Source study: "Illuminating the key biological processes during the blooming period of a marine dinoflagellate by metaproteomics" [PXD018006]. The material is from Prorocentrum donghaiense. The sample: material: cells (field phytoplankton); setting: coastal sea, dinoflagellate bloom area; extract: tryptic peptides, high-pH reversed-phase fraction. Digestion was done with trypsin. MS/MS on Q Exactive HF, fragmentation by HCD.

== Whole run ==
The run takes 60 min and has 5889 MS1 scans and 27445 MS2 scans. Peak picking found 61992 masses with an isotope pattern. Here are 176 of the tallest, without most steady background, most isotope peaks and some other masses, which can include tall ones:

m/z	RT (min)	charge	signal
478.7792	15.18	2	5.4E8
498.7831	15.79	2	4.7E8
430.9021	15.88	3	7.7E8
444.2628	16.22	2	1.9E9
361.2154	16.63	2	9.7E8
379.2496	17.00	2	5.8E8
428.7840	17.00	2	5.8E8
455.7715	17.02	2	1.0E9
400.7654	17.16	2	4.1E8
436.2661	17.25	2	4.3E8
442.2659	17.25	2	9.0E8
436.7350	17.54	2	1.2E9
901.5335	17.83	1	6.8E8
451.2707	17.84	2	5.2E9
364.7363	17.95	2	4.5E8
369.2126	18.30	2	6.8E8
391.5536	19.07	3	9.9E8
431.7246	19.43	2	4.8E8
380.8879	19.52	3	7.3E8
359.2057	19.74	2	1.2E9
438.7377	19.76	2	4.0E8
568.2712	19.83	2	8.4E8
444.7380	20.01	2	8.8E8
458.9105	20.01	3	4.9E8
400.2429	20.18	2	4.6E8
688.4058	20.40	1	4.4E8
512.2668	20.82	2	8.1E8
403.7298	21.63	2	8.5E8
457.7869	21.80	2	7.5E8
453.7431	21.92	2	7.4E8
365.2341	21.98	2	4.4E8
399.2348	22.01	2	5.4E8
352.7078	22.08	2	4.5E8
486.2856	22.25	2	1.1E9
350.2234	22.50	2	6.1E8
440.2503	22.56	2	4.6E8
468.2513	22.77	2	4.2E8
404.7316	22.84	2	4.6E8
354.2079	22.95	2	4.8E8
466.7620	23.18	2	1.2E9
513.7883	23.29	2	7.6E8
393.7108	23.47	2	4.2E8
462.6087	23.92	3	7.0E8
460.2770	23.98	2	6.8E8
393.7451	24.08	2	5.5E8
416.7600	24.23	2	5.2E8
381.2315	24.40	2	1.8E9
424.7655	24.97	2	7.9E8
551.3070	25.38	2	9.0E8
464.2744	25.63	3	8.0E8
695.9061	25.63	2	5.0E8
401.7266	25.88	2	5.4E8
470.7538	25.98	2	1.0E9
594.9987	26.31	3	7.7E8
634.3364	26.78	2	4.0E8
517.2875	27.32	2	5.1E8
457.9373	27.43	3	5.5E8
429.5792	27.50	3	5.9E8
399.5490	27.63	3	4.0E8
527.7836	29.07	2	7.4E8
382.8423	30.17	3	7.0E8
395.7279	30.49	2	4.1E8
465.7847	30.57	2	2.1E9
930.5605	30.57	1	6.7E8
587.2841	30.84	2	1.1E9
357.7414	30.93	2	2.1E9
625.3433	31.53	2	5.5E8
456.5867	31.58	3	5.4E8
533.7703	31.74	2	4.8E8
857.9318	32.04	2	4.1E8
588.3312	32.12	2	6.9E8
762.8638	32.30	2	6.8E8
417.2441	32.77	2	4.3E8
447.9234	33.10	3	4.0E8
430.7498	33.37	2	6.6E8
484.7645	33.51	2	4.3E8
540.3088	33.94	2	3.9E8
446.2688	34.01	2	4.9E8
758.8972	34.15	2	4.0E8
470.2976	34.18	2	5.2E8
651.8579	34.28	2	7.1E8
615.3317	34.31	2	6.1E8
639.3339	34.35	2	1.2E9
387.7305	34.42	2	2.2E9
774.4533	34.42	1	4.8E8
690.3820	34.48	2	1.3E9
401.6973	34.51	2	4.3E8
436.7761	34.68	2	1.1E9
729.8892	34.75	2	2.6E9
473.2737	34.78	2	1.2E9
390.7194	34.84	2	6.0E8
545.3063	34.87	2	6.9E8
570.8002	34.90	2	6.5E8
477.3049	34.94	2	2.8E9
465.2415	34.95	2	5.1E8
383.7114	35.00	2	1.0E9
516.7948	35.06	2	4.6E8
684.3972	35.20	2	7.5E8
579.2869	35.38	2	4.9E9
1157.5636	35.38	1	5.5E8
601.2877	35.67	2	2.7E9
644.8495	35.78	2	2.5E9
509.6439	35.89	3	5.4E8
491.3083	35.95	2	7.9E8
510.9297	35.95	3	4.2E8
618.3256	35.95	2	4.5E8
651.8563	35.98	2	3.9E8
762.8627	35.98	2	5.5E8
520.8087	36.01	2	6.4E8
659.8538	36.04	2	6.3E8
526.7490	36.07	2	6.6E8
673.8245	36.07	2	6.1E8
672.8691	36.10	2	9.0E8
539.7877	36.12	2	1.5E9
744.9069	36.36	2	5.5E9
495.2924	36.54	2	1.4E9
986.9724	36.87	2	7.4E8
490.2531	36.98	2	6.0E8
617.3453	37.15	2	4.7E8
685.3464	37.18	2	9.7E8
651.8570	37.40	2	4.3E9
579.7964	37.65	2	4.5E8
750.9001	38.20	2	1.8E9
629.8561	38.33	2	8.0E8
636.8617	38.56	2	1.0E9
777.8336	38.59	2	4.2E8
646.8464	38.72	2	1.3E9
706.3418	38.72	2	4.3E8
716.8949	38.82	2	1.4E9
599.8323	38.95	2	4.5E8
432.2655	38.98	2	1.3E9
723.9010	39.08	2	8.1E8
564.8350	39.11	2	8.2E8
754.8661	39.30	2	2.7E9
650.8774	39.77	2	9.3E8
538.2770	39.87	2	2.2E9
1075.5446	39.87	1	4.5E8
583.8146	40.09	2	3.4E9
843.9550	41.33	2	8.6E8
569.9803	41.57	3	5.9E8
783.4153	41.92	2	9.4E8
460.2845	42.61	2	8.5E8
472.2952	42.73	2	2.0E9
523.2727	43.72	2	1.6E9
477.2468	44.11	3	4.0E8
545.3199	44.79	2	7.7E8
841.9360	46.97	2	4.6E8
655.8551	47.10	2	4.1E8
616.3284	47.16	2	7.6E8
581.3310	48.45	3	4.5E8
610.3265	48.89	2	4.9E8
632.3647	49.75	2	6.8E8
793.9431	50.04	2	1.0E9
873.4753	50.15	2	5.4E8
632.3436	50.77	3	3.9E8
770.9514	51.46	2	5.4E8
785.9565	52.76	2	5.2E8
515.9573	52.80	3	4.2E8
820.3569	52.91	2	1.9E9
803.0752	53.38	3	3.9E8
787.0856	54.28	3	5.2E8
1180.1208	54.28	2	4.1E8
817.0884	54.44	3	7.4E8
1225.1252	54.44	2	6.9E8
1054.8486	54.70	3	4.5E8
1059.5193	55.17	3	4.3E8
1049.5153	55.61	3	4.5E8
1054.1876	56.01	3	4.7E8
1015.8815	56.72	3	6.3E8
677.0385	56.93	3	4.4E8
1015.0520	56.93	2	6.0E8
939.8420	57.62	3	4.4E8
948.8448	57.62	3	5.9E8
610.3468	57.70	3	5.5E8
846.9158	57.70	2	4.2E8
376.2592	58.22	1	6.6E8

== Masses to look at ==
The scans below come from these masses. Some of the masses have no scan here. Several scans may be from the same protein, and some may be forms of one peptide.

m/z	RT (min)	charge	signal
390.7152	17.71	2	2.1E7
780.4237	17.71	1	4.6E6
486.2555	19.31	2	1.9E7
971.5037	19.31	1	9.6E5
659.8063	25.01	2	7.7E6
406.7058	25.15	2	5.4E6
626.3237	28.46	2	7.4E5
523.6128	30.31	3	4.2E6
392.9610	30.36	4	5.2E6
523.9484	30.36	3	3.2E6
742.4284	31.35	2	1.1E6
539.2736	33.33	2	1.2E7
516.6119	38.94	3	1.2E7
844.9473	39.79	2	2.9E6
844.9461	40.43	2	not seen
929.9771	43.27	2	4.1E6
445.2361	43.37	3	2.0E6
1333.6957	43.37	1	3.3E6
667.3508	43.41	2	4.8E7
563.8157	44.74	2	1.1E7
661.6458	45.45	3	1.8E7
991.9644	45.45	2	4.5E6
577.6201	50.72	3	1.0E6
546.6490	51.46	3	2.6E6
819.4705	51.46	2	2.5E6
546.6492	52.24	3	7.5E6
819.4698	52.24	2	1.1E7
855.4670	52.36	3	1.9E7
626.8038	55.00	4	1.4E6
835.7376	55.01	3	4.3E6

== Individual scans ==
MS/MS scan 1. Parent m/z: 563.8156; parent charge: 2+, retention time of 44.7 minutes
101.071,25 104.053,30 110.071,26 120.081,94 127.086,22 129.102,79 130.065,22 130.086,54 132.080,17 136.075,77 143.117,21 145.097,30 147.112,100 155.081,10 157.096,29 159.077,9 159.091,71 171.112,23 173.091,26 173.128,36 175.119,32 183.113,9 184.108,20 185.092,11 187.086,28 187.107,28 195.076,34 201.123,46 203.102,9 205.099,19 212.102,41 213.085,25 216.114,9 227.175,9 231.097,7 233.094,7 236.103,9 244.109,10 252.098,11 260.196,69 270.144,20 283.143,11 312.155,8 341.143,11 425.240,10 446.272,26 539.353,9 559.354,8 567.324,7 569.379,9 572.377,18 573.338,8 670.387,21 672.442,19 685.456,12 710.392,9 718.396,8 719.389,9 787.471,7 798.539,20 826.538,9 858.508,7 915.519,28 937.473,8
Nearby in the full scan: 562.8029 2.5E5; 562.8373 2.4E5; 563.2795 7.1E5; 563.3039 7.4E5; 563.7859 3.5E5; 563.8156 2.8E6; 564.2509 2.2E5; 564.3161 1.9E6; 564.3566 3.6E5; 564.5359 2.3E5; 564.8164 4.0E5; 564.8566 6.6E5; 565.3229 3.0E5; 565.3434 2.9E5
Putative IDs: {"NPGADLLWLK": "almost certain, 99%"}
Source protein: PRP1 splicing factor N-terminal domain-containing protein (PCOR1329_LOCUS30901, A0ABN9SMP7, Prorocentrum cordatum)
Matched peaks: {"129.102": "y1-H2O", "130.086": "y1-NH3", "147.112": "y1", "159.091": "immonium W", "184.108": "a2", "195.076": "b2-NH3", "212.102": "b2", "252.098": "b3-NH3", "260.196": "y2", "341.143": "int PGAD", "446.272": "y3", "559.354": "y4", "672.442": "y5", "787.471": "y6", "858.508": "y7", "915.519": "y8"}

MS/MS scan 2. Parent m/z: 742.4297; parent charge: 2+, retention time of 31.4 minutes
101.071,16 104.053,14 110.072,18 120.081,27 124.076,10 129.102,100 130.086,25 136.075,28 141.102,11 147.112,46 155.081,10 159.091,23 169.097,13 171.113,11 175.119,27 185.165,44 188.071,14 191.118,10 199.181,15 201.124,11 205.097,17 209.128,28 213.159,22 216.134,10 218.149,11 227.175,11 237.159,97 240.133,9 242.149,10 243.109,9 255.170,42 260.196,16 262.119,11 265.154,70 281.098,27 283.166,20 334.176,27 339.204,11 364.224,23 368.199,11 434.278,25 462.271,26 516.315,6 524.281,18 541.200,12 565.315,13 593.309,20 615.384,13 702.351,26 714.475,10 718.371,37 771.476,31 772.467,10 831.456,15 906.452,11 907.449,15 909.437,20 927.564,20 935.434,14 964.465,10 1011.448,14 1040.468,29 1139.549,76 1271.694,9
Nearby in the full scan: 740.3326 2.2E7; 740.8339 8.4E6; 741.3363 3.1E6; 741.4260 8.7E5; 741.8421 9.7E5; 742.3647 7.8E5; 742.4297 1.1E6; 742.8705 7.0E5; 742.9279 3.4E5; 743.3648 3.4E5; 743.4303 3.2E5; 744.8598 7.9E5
Putative IDs: {"LVSEQGVGVVAAGVAK": "highly likely, 90%"}
Source protein: Glutamine amidotransferase type-2 domain-containing protein (PCOR1329_LOCUS29592, A0ABN9SHM4, Prorocentrum cordatum)
Matched peaks: {"101.071": "immonium Q", "129.102": "y1-H2O", "130.086": "y1-NH3", "147.112": "y1", "185.165": "a2", "201.124": "y2-NH3", "213.159": "b2", "218.149": "y2", "516.315": "y6", "615.384": "y7", "771.476": "y9", "927.564": "y11", "1271.694": "y14"}

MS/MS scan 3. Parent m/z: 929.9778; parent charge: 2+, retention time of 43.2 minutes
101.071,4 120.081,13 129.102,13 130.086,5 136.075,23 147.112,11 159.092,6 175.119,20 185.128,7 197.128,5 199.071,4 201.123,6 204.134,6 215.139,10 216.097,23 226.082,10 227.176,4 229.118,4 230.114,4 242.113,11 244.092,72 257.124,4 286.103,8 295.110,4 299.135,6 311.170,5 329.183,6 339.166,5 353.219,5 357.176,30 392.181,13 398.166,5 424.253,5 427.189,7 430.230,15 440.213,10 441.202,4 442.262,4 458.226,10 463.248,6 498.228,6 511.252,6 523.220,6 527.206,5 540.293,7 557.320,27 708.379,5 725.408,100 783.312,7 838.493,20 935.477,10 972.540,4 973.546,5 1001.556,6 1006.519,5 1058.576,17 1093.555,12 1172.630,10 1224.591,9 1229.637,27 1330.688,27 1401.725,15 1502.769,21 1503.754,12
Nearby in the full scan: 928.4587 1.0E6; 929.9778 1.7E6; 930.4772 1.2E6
Putative IDs: {"NEITATGNGYIPAPWVR": "almost certain, 99%"}
Source protein: RNA helicase (PCOR1329_LOCUS23537, A0ABN9RTA6, Prorocentrum cordatum)
Matched peaks: {"136.075": "immonium Y", "159.092": "immonium W", "175.119": "y1", "197.128": "int IT-H2O", "215.139": "int IT", "216.097": "a2", "226.082": "b2-H2O", "230.114": "int ATG", "244.092": "b2", "329.183": "a3", "339.166": "b3-H2O", "357.176": "b3", "430.230": "a4", "440.213": "b4-H2O", "441.202": "b4-NH3", "458.226": "b4", "511.252": "b5-H2O", "540.293": "y4-NH3", "557.320": "y4", "708.379": "y6-NH3", "725.408": "y6", "838.493": "y7", "1001.556": "y8", "1058.576": "y9", "1172.630": "y10", "1229.637": "y11", "1330.688": "y12", "1401.725": "y13", "1502.769": "y14"}
Further peaks fit a co-eluting peptide: LDYMIMSAGTGGTVSGTAK (2+, m/z 930.45): y1 147.112, b2 229.118, b3 392.181, y5 463.248, b4 523.220, y11 935.477, y12 1006.519, y14 1224.591

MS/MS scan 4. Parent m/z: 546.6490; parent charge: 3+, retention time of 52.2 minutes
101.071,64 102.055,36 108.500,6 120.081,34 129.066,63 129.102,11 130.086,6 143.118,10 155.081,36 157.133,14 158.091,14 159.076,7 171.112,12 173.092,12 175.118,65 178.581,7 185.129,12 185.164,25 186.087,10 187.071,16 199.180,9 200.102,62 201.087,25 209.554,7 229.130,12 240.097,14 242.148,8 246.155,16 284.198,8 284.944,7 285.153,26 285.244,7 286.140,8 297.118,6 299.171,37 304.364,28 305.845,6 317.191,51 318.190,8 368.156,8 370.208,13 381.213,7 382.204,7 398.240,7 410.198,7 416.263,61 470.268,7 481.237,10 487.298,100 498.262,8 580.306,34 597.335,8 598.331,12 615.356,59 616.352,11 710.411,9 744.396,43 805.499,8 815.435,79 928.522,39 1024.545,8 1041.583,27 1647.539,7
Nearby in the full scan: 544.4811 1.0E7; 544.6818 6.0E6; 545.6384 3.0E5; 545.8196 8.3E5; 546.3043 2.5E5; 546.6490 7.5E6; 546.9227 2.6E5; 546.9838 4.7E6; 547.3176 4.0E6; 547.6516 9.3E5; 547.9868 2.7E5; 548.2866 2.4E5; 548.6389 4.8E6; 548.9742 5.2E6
Putative IDs: {"GAALNAVLIAEQAVAAR": "almost certain, 99%"}
Source protein: aspartate-semialdehyde dehydrogenase (PCOR1329_LOCUS44097, A0ABN9U170, Prorocentrum cordatum)
Matched peaks: {"101.071": "a2", "102.055": "immonium E", "129.066": "b2", "143.118": "int AV-CO", "157.133": "int AL-CO", "158.091": "y1-NH3", "171.112": "int AV", "173.092": "int AE-CO", "175.118": "y1", "185.129": "int AL", "186.087": "int NA", "200.102": "b3", "201.087": "int AE", "229.130": "y2-NH3", "242.148": "int AVA", "246.155": "y2", "284.198": "int AVL", "285.153": "int NAV", "299.171": "int ALN", "317.191": "y3", "370.208": "int AALN", "398.240": "int LNAV", "410.198": "b5-NH3", "416.263": "y4", "470.268": "y5-NH3", "481.237": "b6-NH3", "487.298": "y5", "498.262": "b6", "580.306": "b7-NH3", "597.335": "b7", "598.331": "y6-NH3", "615.356": "y6", "710.411": "b8", "744.396": "y7", "805.499": "b9-H2O", "815.435": "y8", "928.522": "y9"}

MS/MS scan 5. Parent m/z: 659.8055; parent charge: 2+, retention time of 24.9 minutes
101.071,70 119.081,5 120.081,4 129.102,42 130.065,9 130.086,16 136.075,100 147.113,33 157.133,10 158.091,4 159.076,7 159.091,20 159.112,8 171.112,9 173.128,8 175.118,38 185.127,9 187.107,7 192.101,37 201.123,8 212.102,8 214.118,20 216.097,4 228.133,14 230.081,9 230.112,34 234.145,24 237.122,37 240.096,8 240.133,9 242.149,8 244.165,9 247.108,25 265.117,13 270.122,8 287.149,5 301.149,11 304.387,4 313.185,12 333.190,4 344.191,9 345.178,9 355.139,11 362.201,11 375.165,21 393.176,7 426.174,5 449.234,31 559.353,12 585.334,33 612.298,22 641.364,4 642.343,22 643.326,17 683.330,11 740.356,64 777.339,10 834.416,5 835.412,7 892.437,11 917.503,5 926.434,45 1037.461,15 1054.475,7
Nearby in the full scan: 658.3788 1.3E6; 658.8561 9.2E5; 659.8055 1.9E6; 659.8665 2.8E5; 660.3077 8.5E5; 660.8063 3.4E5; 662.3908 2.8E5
Putative IDs: {"YTQWGAYSQSK": "almost certain, 99%"}
Source protein: Protochlorophyllide reductase (PCOR1329_LOCUS4312, A0ABN9PUJ9, Prorocentrum cordatum)
Matched peaks: {"101.071": "immonium Q", "129.102": "y1-H2O", "130.086": "y1-NH3", "136.075": "immonium Y", "147.113": "y1", "159.091": "immonium W", "212.102": "int TQ-H2O", "216.097": "int SQ", "230.112": "int TQ", "234.145": "y2", "237.122": "a2", "247.108": "b2-H2O", "265.117": "b2", "344.191": "y3-H2O", "345.178": "y3-NH3", "362.201": "y3", "375.165": "b3-H2O", "393.176": "b3", "449.234": "y4", "612.298": "y5", "683.330": "y6", "740.356": "y7", "926.434": "y8", "1037.461": "y9-NH3"}

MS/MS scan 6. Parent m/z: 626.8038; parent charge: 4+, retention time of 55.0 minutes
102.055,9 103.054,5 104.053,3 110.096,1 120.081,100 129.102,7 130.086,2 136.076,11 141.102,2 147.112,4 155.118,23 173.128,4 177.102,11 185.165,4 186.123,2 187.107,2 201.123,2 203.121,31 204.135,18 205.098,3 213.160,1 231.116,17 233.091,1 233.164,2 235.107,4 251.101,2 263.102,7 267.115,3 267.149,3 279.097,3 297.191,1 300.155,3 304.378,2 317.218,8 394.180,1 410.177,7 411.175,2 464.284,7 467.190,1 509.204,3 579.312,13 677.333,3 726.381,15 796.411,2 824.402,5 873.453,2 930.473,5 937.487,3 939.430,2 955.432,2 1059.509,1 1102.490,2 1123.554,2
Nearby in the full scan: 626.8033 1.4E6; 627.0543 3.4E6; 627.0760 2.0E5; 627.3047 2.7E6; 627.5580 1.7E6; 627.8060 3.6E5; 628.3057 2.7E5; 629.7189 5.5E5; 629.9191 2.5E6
Putative IDs: {"VMYDPAKHDAGFLEGFFDFIGK": "almost certain, 99%"}
Source protein: Uncharacterized protein (PCOR1329_LOCUS58641, A0ABN9VM98, Prorocentrum cordatum)
Matched peaks: {"102.055": "immonium E", "104.053": "immonium M", "120.081": "immonium F", "129.102": "y1-H2O", "130.086": "y1-NH3", "136.076": "immonium Y", "147.112": "y1", "177.102": "int GF-CO", "186.123": "y2-H2O", "187.107": "y2-NH3", "203.121": "a2", "204.135": "y2", "205.098": "int GF", "231.116": "b2", "235.107": "int FD-CO", "251.101": "int YD-CO", "263.102": "int FD", "279.097": "int YD", "297.191": "int PAK", "300.155": "int LEG", "317.218": "y3", "394.180": "b3", "464.284": "y4", "467.190": "int GFFD", "509.204": "b4", "579.312": "y5", "726.381": "y6", "873.453": "y7", "930.473": "y8", "1059.509": "y9"}

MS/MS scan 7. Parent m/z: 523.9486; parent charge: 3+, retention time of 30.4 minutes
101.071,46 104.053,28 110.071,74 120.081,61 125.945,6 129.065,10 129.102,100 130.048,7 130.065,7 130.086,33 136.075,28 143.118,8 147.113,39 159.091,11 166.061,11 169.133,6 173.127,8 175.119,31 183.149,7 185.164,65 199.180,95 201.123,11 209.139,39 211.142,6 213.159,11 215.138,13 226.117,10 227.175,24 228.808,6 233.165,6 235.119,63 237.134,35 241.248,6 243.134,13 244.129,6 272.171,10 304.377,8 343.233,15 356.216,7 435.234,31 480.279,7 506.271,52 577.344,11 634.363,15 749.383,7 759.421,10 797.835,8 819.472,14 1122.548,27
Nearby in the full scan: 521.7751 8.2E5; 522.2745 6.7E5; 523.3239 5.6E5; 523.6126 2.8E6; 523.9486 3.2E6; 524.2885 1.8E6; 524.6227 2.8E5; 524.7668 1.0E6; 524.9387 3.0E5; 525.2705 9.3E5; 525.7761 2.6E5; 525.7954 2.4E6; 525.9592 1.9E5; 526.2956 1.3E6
Putative IDs: {"IPHVLEMDKAYPR as its M+1 isotope": "almost certain, 99%"}
Source protein: Signal recognition particle 19 kDa protein (PCOR1329_LOCUS49467, A0ABN9UL05, Prorocentrum cordatum)
Matched peaks: {"104.053": "immonium M", "110.071": "immonium H", "136.075": "immonium Y", "175.119": "y1", "183.149": "a2", "211.142": "b2", "215.138": "b4-H2O²⁺", "272.171": "y2", "435.234": "y3", "506.271": "y4", "634.363": "y5", "749.383": "y6", "1122.548": "y9"}

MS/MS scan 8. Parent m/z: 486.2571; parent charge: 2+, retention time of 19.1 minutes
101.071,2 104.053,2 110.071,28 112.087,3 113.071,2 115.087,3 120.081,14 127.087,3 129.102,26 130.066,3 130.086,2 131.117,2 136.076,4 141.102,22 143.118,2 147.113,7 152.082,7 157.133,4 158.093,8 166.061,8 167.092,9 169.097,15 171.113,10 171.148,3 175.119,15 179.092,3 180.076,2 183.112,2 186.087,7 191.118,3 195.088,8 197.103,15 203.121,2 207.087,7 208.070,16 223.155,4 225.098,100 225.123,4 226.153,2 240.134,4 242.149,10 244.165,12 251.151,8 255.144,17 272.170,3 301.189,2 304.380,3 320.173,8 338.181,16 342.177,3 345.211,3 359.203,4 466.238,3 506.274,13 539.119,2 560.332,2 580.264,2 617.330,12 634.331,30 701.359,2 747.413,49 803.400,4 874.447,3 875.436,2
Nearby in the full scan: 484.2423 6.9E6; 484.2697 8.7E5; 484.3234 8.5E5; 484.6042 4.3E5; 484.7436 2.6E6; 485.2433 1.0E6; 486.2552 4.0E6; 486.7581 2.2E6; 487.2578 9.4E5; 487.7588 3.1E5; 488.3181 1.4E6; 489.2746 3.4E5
Putative IDs: {"SHLQFSPR": "almost certain, 99%"}
Source protein: K Homology domain-containing protein (PCOR1329_LOCUS13459, A0ABN9QU85, Prorocentrum cordatum)
Matched peaks: {"101.071": "immonium Q", "110.071": "immonium H", "112.087": "immonium R-NH3", "120.081": "immonium F", "158.093": "y1-NH3", "175.119": "y1", "197.103": "a2", "207.087": "b2-H2O", "223.155": "int HL-CO", "225.098": "b2", "242.149": "int LQ", "251.151": "int HL", "255.144": "y2-NH3", "272.170": "y2", "320.173": "b3-H2O", "338.181": "b3", "342.177": "y3-NH3", "359.203": "y3", "466.238": "b4", "506.274": "y4", "634.331": "y5", "747.413": "y6"}

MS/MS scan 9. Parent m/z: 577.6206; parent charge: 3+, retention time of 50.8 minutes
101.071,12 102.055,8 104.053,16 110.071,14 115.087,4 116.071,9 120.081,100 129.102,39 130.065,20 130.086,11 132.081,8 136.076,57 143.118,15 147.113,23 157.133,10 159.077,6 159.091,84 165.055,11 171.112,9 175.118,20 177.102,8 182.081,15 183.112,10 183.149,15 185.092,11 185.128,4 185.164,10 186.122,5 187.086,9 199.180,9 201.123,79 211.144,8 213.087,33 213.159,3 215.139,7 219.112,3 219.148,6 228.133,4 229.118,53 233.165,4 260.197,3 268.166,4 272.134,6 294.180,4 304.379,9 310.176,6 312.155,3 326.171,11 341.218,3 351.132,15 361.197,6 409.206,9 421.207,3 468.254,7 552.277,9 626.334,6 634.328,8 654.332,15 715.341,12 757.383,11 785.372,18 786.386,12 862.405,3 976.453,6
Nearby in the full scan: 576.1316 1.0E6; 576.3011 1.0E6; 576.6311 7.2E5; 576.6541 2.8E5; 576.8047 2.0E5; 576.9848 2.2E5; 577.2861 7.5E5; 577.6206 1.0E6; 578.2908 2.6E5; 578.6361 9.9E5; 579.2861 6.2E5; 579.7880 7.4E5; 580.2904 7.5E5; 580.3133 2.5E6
Putative IDs: {"DLVPDLTNFYNQYK as its M+1 isotope": "almost certain, 99%"}
Source protein: Succinate dehydrogenase [ubiquinone] iron-sulfur subunit, mitochondrial (PCOR1329_LOCUS48411, A0ABN9UGU4, Prorocentrum cordatum)
Matched peaks: {"101.071": "immonium Q", "120.081": "immonium F", "129.102": "y1-H2O", "130.086": "y1-NH3", "136.076": "immonium Y", "147.113": "y1", "201.123": "a2", "229.118": "b2", "310.176": "y2", "312.155": "int VPD", "326.171": "int PDL", "421.207": "y3-NH3", "552.277": "y4", "715.341": "y5", "862.405": "y6", "976.453": "y7"}

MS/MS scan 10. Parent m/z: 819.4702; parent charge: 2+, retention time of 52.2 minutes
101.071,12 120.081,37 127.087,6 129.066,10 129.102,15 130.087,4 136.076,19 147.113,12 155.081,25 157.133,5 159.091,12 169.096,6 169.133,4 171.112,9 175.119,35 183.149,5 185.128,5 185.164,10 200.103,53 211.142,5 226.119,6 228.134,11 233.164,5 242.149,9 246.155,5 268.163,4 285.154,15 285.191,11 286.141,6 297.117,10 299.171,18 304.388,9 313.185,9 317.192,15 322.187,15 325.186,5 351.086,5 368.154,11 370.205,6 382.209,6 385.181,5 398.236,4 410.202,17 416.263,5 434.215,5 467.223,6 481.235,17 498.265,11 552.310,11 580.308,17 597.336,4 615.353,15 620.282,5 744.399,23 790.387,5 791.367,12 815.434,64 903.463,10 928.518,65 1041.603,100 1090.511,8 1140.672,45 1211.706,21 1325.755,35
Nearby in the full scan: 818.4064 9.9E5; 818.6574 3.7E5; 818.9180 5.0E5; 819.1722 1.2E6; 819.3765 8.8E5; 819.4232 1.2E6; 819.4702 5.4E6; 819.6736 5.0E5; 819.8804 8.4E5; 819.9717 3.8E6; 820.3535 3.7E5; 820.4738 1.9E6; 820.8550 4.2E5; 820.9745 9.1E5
The same neutral mass as scan 4, at another charge and at about the same time. Shared peaks include that scan's y1, y2, y3, y4, y6, y7, y8 and y9.
Putative IDs: {"GAALNAVLIAEQAVAAR": "almost certain, 99%"}
Source protein: aspartate-semialdehyde dehydrogenase (PCOR1329_LOCUS44097, A0ABN9U170, Prorocentrum cordatum)
Matched peaks: {"101.071": "a2", "129.066": "b2", "157.133": "int AL-CO", "171.112": "int AV", "175.119": "y1", "185.128": "int AL", "200.103": "b3", "228.134": "int LN", "242.149": "int AVA", "246.155": "y2", "285.154": "int NAV", "285.191": "a4", "299.171": "int ALN", "313.185": "b4", "317.192": "y3", "370.205": "int AALN", "398.236": "int LNAV", "410.202": "b5-NH3", "416.263": "y4", "481.235": "b6-NH3", "498.265": "b6", "580.308": "b7-NH3", "597.336": "b7", "615.353": "y6", "744.399": "y7", "815.434": "y8", "928.518": "y9", "1041.603": "y10", "1140.672": "y11", "1211.706": "y12", "1325.755": "y13"}

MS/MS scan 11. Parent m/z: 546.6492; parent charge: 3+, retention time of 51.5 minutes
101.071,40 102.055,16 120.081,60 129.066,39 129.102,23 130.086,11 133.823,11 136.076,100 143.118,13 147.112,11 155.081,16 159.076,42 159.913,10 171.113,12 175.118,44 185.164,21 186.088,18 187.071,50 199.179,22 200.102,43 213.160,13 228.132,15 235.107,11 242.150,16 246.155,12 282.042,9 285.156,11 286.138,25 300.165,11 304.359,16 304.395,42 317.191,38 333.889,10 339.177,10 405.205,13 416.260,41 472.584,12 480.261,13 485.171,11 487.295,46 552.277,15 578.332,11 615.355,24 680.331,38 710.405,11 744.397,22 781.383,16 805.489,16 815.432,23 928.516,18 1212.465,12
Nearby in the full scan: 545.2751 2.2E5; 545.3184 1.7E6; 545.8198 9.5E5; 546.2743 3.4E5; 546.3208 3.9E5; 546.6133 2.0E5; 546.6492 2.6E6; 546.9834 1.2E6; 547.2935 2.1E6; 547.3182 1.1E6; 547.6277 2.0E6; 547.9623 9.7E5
The same neutral mass as scan 10, in a different charge state. Shared peaks include that scan's y1, y2, y3, y4, y6, y7, y8 and y9.
Putative IDs: {"GAALNAVLIAEQAVAAR": "almost certain, 99%"}
Source protein: aspartate-semialdehyde dehydrogenase (PCOR1329_LOCUS44097, A0ABN9U170, Prorocentrum cordatum)
Matched peaks: {"101.071": "a2", "102.055": "immonium E", "129.066": "b2", "175.118": "y1", "200.102": "b3", "242.150": "int AVA", "246.155": "y2", "285.156": "int NAV", "300.165": "y3-NH3", "317.191": "y3", "416.260": "y4", "487.295": "y5", "615.355": "y6", "744.397": "y7", "805.489": "b9-H2O", "815.432": "y8", "928.516": "y9"}

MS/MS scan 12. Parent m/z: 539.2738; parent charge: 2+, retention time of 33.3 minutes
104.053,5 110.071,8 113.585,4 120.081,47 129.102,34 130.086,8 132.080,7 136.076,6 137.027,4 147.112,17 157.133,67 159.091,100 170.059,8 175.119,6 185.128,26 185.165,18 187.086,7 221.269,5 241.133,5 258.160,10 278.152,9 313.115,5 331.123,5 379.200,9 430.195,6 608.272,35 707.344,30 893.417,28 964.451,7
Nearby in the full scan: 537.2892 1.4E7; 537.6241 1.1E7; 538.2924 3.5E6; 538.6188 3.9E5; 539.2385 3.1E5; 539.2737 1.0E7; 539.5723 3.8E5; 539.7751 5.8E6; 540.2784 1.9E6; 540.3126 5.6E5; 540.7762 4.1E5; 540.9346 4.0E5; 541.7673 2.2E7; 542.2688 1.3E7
Putative IDs: {"LAWVNDTMK": "almost certain, 99%"}
Source protein: Succinate dehydrogenase [ubiquinone] iron-sulfur subunit, mitochondrial (PCOR1329_LOCUS48411, A0ABN9UGU4, Prorocentrum cordatum)
Matched peaks: {"104.053": "immonium M", "129.102": "y1-H2O", "130.086": "y1-NH3", "147.112": "y1", "157.133": "a2", "159.091": "immonium W", "185.128": "b2", "278.152": "y2", "313.115": "int NDT-H2O", "331.123": "int NDT", "379.200": "y3", "430.195": "int VNDT", "608.272": "y5", "707.344": "y6", "893.417": "y7", "964.451": "y8"}

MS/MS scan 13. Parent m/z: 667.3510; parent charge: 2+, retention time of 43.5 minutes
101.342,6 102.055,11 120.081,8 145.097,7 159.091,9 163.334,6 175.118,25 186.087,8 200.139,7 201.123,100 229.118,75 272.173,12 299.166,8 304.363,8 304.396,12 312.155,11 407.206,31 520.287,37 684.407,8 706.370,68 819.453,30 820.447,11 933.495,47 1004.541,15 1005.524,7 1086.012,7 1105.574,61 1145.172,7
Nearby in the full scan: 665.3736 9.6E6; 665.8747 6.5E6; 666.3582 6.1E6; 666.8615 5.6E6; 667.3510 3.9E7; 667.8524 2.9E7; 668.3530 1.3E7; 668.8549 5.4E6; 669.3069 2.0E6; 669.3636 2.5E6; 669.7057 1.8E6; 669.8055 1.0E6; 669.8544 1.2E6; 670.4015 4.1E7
Putative IDs: {"VETANLWIMTR": "almost certain, 99%"}
Source protein: Uncharacterized protein (PCOR1329_LOCUS79236, A0ABN9XS64, Prorocentrum cordatum)
Matched peaks: {"102.055": "immonium E", "159.091": "immonium W", "175.118": "y1", "186.087": "int AN", "201.123": "a2", "229.118": "b2", "312.155": "b3-H2O", "407.206": "y3", "520.287": "y4", "706.370": "y5", "819.453": "y6", "933.495": "y7", "1004.541": "y8", "1105.574": "y9"}

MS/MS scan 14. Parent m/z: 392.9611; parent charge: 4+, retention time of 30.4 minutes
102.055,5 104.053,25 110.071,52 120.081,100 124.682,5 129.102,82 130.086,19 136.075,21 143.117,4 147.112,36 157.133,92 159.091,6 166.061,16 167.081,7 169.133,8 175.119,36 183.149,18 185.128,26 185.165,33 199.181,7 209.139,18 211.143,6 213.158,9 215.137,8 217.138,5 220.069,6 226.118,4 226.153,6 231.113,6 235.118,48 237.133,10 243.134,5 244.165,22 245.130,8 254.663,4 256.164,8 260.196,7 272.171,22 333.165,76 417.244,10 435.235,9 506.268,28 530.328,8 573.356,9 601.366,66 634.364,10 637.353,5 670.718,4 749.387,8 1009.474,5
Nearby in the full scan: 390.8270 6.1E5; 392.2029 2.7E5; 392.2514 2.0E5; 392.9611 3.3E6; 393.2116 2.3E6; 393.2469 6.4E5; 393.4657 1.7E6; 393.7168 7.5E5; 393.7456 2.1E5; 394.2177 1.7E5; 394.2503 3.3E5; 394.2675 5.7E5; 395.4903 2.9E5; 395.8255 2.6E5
Putative IDs: {"IPHVLEMDKAYPR": "almost certain, 99%"}
Source protein: Signal recognition particle 19 kDa protein (PCOR1329_LOCUS49467, A0ABN9UL05, Prorocentrum cordatum)
Matched peaks: {"102.055": "immonium E", "104.053": "immonium M", "110.071": "immonium H", "136.075": "immonium Y", "175.119": "y1", "183.149": "a2", "211.143": "b2", "272.171": "y2", "435.235": "y3", "506.268": "y4", "634.364": "y5", "749.387": "y6", "1009.474": "y8"}

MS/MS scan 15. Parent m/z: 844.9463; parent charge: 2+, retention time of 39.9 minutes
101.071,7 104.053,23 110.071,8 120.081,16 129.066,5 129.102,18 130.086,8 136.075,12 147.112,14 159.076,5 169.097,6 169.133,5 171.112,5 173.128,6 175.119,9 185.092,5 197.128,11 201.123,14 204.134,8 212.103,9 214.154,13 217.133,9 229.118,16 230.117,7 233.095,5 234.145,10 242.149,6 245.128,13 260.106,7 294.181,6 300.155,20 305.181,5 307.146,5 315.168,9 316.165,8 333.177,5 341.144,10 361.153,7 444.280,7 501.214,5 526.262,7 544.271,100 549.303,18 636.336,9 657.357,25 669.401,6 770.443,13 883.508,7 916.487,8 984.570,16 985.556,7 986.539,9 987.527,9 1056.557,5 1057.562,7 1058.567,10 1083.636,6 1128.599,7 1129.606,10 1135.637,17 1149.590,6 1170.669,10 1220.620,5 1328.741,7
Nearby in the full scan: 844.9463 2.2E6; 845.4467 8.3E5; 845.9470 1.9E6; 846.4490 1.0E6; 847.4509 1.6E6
Putative IDs: {"AGMTGTSVTLLLPNEGK": "almost certain, 99%"}
Source protein: RNA helicase (PCOR1329_LOCUS23537, A0ABN9RTA6, Prorocentrum cordatum)
Matched peaks: {"101.071": "a2", "104.053": "immonium M", "129.066": "b2", "129.102": "y1-H2O", "130.086": "y1-NH3", "147.112": "y1", "159.076": "int TG", "173.128": "int VT-CO", "201.123": "int VT", "204.134": "y2", "212.103": "int PN", "233.095": "int MT", "260.106": "b3", "315.168": "y3-H2O", "333.177": "y3", "341.144": "int PNE", "361.153": "b4", "501.214": "b6-H2O", "526.262": "y5-H2O", "544.271": "y5", "657.357": "y6", "770.443": "y7", "984.570": "y9", "1083.636": "y10", "1170.669": "y11", "1328.741": "y13"}

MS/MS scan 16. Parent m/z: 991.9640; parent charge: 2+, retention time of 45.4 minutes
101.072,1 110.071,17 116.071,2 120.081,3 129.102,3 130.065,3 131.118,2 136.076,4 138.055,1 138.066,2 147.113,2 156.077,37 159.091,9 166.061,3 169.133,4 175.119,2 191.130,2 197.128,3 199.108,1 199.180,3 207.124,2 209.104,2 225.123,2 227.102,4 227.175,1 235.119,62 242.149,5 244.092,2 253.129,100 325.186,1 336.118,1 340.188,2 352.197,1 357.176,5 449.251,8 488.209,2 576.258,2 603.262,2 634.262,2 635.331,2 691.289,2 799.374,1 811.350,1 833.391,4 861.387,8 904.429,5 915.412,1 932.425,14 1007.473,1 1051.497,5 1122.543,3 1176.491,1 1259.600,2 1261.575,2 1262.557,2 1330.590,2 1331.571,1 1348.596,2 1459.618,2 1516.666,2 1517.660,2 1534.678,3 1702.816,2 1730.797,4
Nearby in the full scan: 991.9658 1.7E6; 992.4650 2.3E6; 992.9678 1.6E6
Putative IDs: {"LQDYGFHAPTMSWPVPH": "almost certain, 99%"}
Source protein: Glycine cleavage system P protein (PCOR1329_LOCUS24874, A0ABN9S0G3, Prorocentrum cordatum)
Matched peaks: {"101.072": "immonium Q", "110.071": "immonium H", "120.081": "immonium F", "136.076": "immonium Y", "138.066": "y1-H2O", "156.077": "y1", "159.091": "immonium W", "169.133": "int PV-CO", "197.128": "int PV", "199.108": "int PT", "209.104": "int HA", "225.123": "b2-NH3", "235.119": "y2-H2O", "242.149": "b2", "244.092": "int QD", "253.129": "y2", "336.118": "int DYG", "352.197": "y3", "357.176": "b3", "449.251": "y4", "603.262": "int PTMSW", "635.331": "y5", "833.391": "a7", "861.387": "b7", "904.429": "a8", "932.425": "b8", "1051.497": "y9", "1122.543": "y10", "1259.600": "y11", "1261.575": "b11", "1330.590": "b12-H2O", "1331.571": "b12-NH3", "1348.596": "b12", "1516.666": "b13-H2O", "1517.660": "b13-NH3", "1534.678": "b13", "1730.797": "b15"}

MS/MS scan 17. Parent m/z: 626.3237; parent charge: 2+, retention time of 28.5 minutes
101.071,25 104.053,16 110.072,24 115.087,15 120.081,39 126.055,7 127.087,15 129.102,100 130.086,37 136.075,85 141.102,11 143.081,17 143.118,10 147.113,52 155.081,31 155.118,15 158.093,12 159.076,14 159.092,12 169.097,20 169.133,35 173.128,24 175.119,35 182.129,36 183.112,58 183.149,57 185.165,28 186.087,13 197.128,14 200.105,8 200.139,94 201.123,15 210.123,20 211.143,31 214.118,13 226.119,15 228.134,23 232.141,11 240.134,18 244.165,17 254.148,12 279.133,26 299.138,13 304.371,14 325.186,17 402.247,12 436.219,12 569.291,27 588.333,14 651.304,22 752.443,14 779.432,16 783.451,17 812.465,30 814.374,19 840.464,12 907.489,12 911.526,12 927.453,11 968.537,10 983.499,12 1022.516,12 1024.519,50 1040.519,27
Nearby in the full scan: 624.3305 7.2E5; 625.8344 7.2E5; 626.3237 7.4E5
Putative IDs: {"QVPLNTYGMTK": "almost certain, 99%"}
Source protein: NAD-dependent epimerase/dehydratase domain-containing protein (PCOR1329_LOCUS38422, A0ABN9TET3, Prorocentrum cordatum)
Matched peaks: {"101.071": "a1", "104.053": "immonium M", "129.102": "y1-H2O", "130.086": "y1-NH3", "136.075": "immonium Y", "147.113": "y1", "200.139": "a2", "210.123": "b2-H2O", "228.134": "b2", "325.186": "b3", "436.219": "y4", "814.374": "y7", "927.453": "y8", "1024.519": "y9"}

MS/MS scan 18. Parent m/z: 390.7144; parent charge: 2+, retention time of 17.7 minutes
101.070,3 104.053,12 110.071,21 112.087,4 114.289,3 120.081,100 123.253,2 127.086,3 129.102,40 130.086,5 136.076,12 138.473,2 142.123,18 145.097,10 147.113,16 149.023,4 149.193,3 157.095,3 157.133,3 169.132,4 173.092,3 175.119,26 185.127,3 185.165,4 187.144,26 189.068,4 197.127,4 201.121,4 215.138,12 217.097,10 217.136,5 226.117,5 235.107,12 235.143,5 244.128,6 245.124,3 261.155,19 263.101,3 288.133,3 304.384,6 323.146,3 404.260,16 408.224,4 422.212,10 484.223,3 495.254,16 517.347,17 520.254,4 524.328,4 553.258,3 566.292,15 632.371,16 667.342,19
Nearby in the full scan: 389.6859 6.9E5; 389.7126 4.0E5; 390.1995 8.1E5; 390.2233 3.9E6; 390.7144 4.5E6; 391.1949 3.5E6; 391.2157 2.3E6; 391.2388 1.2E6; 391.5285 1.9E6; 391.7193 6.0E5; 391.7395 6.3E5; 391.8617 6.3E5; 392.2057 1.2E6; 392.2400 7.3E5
Putative IDs: {"ITASFNK": "almost certain, 98%"}
Source protein: Signal recognition particle 54 kDa protein (PCOR1329_LOCUS38643, A0ABN9TFN8, Prorocentrum cordatum)
Matched peaks: {"120.081": "immonium F", "129.102": "y1-H2O", "130.086": "y1-NH3", "145.097": "int TA-CO", "147.113": "y1", "173.092": "int TA", "187.144": "a2", "197.127": "b2-H2O", "215.138": "b2", "217.097": "int SF-H2O", "235.107": "int SF", "244.128": "y2-NH3", "261.155": "y2", "408.224": "y3", "495.254": "y4", "566.292": "y5", "667.342": "y6"}

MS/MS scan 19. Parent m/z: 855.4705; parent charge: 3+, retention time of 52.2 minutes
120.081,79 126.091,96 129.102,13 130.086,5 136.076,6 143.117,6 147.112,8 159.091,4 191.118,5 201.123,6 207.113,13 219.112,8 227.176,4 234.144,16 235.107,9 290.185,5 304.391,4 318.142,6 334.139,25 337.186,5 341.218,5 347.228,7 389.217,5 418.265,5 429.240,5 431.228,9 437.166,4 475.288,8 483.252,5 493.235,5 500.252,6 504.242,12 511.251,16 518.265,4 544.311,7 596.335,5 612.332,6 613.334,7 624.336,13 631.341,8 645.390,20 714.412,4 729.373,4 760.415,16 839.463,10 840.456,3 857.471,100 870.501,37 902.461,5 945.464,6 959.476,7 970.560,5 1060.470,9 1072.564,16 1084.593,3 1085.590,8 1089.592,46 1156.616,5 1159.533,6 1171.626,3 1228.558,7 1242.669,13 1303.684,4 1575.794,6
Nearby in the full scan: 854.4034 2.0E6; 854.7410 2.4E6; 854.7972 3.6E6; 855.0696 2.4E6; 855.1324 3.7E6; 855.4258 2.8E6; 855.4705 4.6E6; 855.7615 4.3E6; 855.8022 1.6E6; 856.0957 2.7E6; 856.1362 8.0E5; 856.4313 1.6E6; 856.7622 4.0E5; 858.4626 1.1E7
Putative IDs: {"LPGFLSPSYGIQFAEVPN[+0.9840]GLGALSK as its M+1 isotope": "highly likely, 85%"}
Source protein: Uncharacterized protein (PCOR1329_LOCUS20002, A0ABN9RH50, Prorocentrum cordatum)
Matched peaks: {"120.081": "immonium F", "129.102": "y1-H2O", "130.086": "y1-NH3", "136.076": "immonium Y", "147.112": "y1", "191.118": "int FA-CO", "201.123": "y4-NH3²⁺", "219.112": "int FA", "234.144": "y2", "347.228": "y3", "389.217": "int IQF", "418.265": "y4", "429.240": "y9²⁺", "475.288": "y5", "511.251": "int PN[+0.9840]GLGA", "645.390": "y7", "760.415": "y8", "839.463": "y9-H2O", "857.471": "y9", "1085.590": "y11", "1156.616": "y12", "1303.684": "y13"}

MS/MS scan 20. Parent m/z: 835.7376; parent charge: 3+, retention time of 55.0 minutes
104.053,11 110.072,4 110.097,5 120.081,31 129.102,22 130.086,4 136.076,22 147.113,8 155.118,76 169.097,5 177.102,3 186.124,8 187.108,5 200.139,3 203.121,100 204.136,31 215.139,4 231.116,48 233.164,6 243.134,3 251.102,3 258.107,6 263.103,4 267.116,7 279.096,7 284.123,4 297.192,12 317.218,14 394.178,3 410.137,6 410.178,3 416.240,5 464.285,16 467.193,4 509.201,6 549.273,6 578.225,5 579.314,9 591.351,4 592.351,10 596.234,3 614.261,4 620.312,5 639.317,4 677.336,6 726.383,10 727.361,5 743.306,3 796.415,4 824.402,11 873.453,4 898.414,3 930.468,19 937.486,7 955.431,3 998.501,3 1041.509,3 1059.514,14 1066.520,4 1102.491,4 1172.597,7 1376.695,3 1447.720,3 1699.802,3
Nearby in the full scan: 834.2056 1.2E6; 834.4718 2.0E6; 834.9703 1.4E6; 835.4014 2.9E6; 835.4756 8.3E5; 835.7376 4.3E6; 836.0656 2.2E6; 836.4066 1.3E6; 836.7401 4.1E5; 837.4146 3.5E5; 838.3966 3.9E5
Putative IDs: {"VMYDPAKHDAGFLEGFFDFIGK as its M+1 isotope": "almost certain, 99%"}
Source protein: Uncharacterized protein (PCOR1329_LOCUS58641, A0ABN9VM98, Prorocentrum cordatum)
Matched peaks: {"104.053": "immonium M", "110.072": "immonium H", "120.081": "immonium F", "129.102": "y1-H2O", "130.086": "y1-NH3", "136.076": "immonium Y", "147.113": "y1", "169.097": "int PA", "186.124": "y2-H2O", "187.108": "y2-NH3", "200.139": "int AK", "203.121": "a2", "204.136": "y2", "215.139": "int LE-CO", "231.116": "b2", "243.134": "int LE", "251.102": "int YD-CO", "263.103": "int FD", "279.096": "int YD", "284.123": "int DPA", "297.192": "int PAK", "317.218": "y3", "394.178": "b3", "410.137": "int MYD", "464.285": "y4", "467.193": "int GFFD", "509.201": "b4", "549.273": "int PAKHD", "579.314": "y5", "620.312": "int PAKHDA", "726.383": "y6", "873.453": "y7", "930.468": "y8", "998.501": "y18²⁺", "1041.509": "y9-H2O", "1059.514": "y9", "1172.597": "y10", "1376.695": "y12", "1447.720": "y13", "1699.802": "y15"}

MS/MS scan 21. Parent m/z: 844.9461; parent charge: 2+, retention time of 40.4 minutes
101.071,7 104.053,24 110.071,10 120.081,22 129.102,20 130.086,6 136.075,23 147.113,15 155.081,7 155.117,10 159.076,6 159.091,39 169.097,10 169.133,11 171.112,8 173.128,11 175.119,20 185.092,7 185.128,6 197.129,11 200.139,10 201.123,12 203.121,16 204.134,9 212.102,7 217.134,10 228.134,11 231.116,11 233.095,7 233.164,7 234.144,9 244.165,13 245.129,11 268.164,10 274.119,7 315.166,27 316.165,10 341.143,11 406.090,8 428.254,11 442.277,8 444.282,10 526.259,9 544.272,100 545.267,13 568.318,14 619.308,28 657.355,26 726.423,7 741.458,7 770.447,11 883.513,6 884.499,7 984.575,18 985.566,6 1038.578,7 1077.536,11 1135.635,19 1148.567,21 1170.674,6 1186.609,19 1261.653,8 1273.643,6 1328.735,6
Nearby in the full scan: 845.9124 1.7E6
Same precursor as scan 15. The peaks in common include that scan's y1, y2, y5, y6, y7, y9, y11 and y13.
Putative IDs: {"AGMTGTSVTLLLPNEGK": "almost certain, 99%"}
Source protein: RNA helicase (PCOR1329_LOCUS23537, A0ABN9RTA6, Prorocentrum cordatum)
Matched peaks: {"101.071": "a2", "104.053": "immonium M", "129.102": "y1-H2O", "130.086": "y1-NH3", "147.113": "y1", "204.134": "y2", "315.166": "y3-H2O", "341.143": "int PNE", "526.259": "y5-H2O", "544.272": "y5", "657.355": "y6", "770.447": "y7", "883.513": "y8", "984.575": "y9", "1170.674": "y11", "1328.735": "y13"}

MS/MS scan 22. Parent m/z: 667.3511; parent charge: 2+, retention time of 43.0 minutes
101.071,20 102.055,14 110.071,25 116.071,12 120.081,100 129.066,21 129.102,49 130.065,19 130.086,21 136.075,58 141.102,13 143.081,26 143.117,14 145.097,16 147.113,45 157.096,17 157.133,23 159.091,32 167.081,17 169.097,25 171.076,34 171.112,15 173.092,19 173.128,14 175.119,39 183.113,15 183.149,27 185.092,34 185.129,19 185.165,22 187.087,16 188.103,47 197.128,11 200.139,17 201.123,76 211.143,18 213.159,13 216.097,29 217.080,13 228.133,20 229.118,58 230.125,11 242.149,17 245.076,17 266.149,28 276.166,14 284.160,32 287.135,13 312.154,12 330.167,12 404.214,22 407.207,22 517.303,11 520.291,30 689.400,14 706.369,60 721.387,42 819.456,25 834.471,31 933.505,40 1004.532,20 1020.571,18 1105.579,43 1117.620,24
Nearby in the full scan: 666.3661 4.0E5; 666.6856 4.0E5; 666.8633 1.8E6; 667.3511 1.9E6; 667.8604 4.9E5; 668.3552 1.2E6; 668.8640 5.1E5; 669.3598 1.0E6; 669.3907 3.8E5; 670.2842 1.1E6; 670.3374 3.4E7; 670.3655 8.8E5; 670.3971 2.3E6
The same precursor as scan 13. Shared peaks include scan 13's b2, y1, y3, y4, y5, y6, y8 and y9.
Putative IDs: {"VETANLWIMTR": "almost certain, 99%"}
Source protein: Uncharacterized protein (PCOR1329_LOCUS79236, A0ABN9XS64, Prorocentrum cordatum)
Matched peaks: {"102.055": "immonium E", "159.091": "immonium W", "175.119": "y1", "201.123": "a2", "229.118": "b2", "276.166": "y2", "287.135": "int TAN", "312.154": "b3-H2O", "330.167": "b3", "407.207": "y3", "520.291": "y4", "706.369": "y5", "819.456": "y6", "1004.532": "y8", "1105.579": "y9"}

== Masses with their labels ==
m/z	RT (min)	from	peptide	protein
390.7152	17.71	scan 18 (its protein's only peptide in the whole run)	ITASFNK	Signal recognition particle 54 kDa protein (A0ABN9TFN8) (rests on one peptide)
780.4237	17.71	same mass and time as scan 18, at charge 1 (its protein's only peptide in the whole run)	ITASFNK	Signal recognition particle 54 kDa protein (A0ABN9TFN8) (rests on one peptide)
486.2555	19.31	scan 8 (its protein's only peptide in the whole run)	SHLQFSPR	K Homology domain-containing protein (A0ABN9QU85) (rests on one peptide)
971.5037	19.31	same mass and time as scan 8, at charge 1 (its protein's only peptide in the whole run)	SHLQFSPR	K Homology domain-containing protein (A0ABN9QU85) (rests on one peptide)
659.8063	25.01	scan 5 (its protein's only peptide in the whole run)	YTQWGAYSQSK	Protochlorophyllide reductase (A0ABN9PUJ9) (rests on one peptide)
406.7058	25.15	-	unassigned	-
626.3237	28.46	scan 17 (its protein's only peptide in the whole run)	QVPLNTYGMTK	NAD-dependent epimerase/dehydratase domain-containing protein (A0ABN9TET3) (rests on one peptide)
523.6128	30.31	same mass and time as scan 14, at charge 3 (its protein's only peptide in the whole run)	IPHVLEMDKAYPR	Signal recognition particle 19 kDa protein (A0ABN9UL05) (rests on one peptide)
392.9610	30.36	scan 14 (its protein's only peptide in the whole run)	IPHVLEMDKAYPR	Signal recognition particle 19 kDa protein (A0ABN9UL05) (rests on one peptide)
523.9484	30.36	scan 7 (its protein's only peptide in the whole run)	IPHVLEMDKAYPR as its M+1 isotope	Signal recognition particle 19 kDa protein (A0ABN9UL05) (rests on one peptide)
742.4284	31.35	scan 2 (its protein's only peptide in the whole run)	LVSEQGVGVVAAGVAK	Glutamine amidotransferase type-2 domain-containing protein (A0ABN9SHM4) (rests on one peptide)
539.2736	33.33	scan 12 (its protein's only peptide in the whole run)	LAWVNDTMK	Succinate dehydrogenase [ubiquinone] iron-sulfur subunit, mitochondrial (A0ABN9UGU4) (rests on one peptide)
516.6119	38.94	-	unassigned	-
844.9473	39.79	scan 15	AGMTGTSVTLLLPNEGK	RNA helicase (A0ABN9RTA6)
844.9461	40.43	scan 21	AGMTGTSVTLLLPNEGK	RNA helicase (A0ABN9RTA6)
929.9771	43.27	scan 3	NEITATGNGYIPAPWVR	RNA helicase (A0ABN9RTA6)
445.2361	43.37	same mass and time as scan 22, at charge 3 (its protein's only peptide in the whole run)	VETANLWIMTR	Uncharacterized protein (A0ABN9XS64) (rests on one peptide)
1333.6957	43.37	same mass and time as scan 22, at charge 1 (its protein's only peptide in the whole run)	VETANLWIMTR	Uncharacterized protein (A0ABN9XS64) (rests on one peptide)
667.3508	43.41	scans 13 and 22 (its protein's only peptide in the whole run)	VETANLWIMTR	Uncharacterized protein (A0ABN9XS64) (rests on one peptide)
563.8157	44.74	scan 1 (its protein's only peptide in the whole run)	NPGADLLWLK	PRP1 splicing factor N-terminal domain-containing protein (A0ABN9SMP7) (rests on one peptide)
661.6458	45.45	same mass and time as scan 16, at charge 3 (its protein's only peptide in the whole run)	LQDYGFHAPTMSWPVPH	Glycine cleavage system P protein (A0ABN9S0G3) (rests on one peptide)
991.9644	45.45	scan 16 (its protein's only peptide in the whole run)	LQDYGFHAPTMSWPVPH	Glycine cleavage system P protein (A0ABN9S0G3) (rests on one peptide)
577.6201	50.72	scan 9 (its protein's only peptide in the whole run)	DLVPDLTNFYNQYK as its M+1 isotope	Succinate dehydrogenase [ubiquinone] iron-sulfur subunit, mitochondrial (A0ABN9UGU4) (rests on one peptide)
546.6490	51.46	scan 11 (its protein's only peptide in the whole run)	GAALNAVLIAEQAVAAR	aspartate-semialdehyde dehydrogenase (A0ABN9U170) (rests on one peptide)
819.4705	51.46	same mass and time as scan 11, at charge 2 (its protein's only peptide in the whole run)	GAALNAVLIAEQAVAAR	aspartate-semialdehyde dehydrogenase (A0ABN9U170) (rests on one peptide)
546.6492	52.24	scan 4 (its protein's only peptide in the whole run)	GAALNAVLIAEQAVAAR	aspartate-semialdehyde dehydrogenase (A0ABN9U170) (rests on one peptide)
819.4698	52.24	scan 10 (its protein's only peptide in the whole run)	GAALNAVLIAEQAVAAR	aspartate-semialdehyde dehydrogenase (A0ABN9U170) (rests on one peptide)
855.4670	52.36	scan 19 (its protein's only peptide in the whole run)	LPGFLSPSYGIQFAEVPN[+0.9840]GLGALSK as its M+1 isotope	Uncharacterized protein (A0ABN9RH50) (rests on one peptide)
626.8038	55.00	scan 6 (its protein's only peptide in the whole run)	VMYDPAKHDAGFLEGFFDFIGK	Uncharacterized protein (A0ABN9VM98) (rests on one peptide)
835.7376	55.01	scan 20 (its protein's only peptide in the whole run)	VMYDPAKHDAGFLEGFFDFIGK as its M+1 isotope	Uncharacterized protein (A0ABN9VM98) (rests on one peptide)

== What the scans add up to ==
- Scans 3, 15 and 21: 2 peptides of RNA helicase (PCOR1329_LOCUS23537, A0ABN9RTA6, Prorocentrum cordatum). These scans cover residues 101-117 and 452-468 of its 587 residues.
- Scans 9 and 12: 2 peptides of Succinate dehydrogenase [ubiquinone] iron-sulfur subunit, mitochondrial (PCOR1329_LOCUS48411, A0ABN9UGU4, Prorocentrum cordatum). These scans cover residues 139-152 and 232-240 of its 300 residues.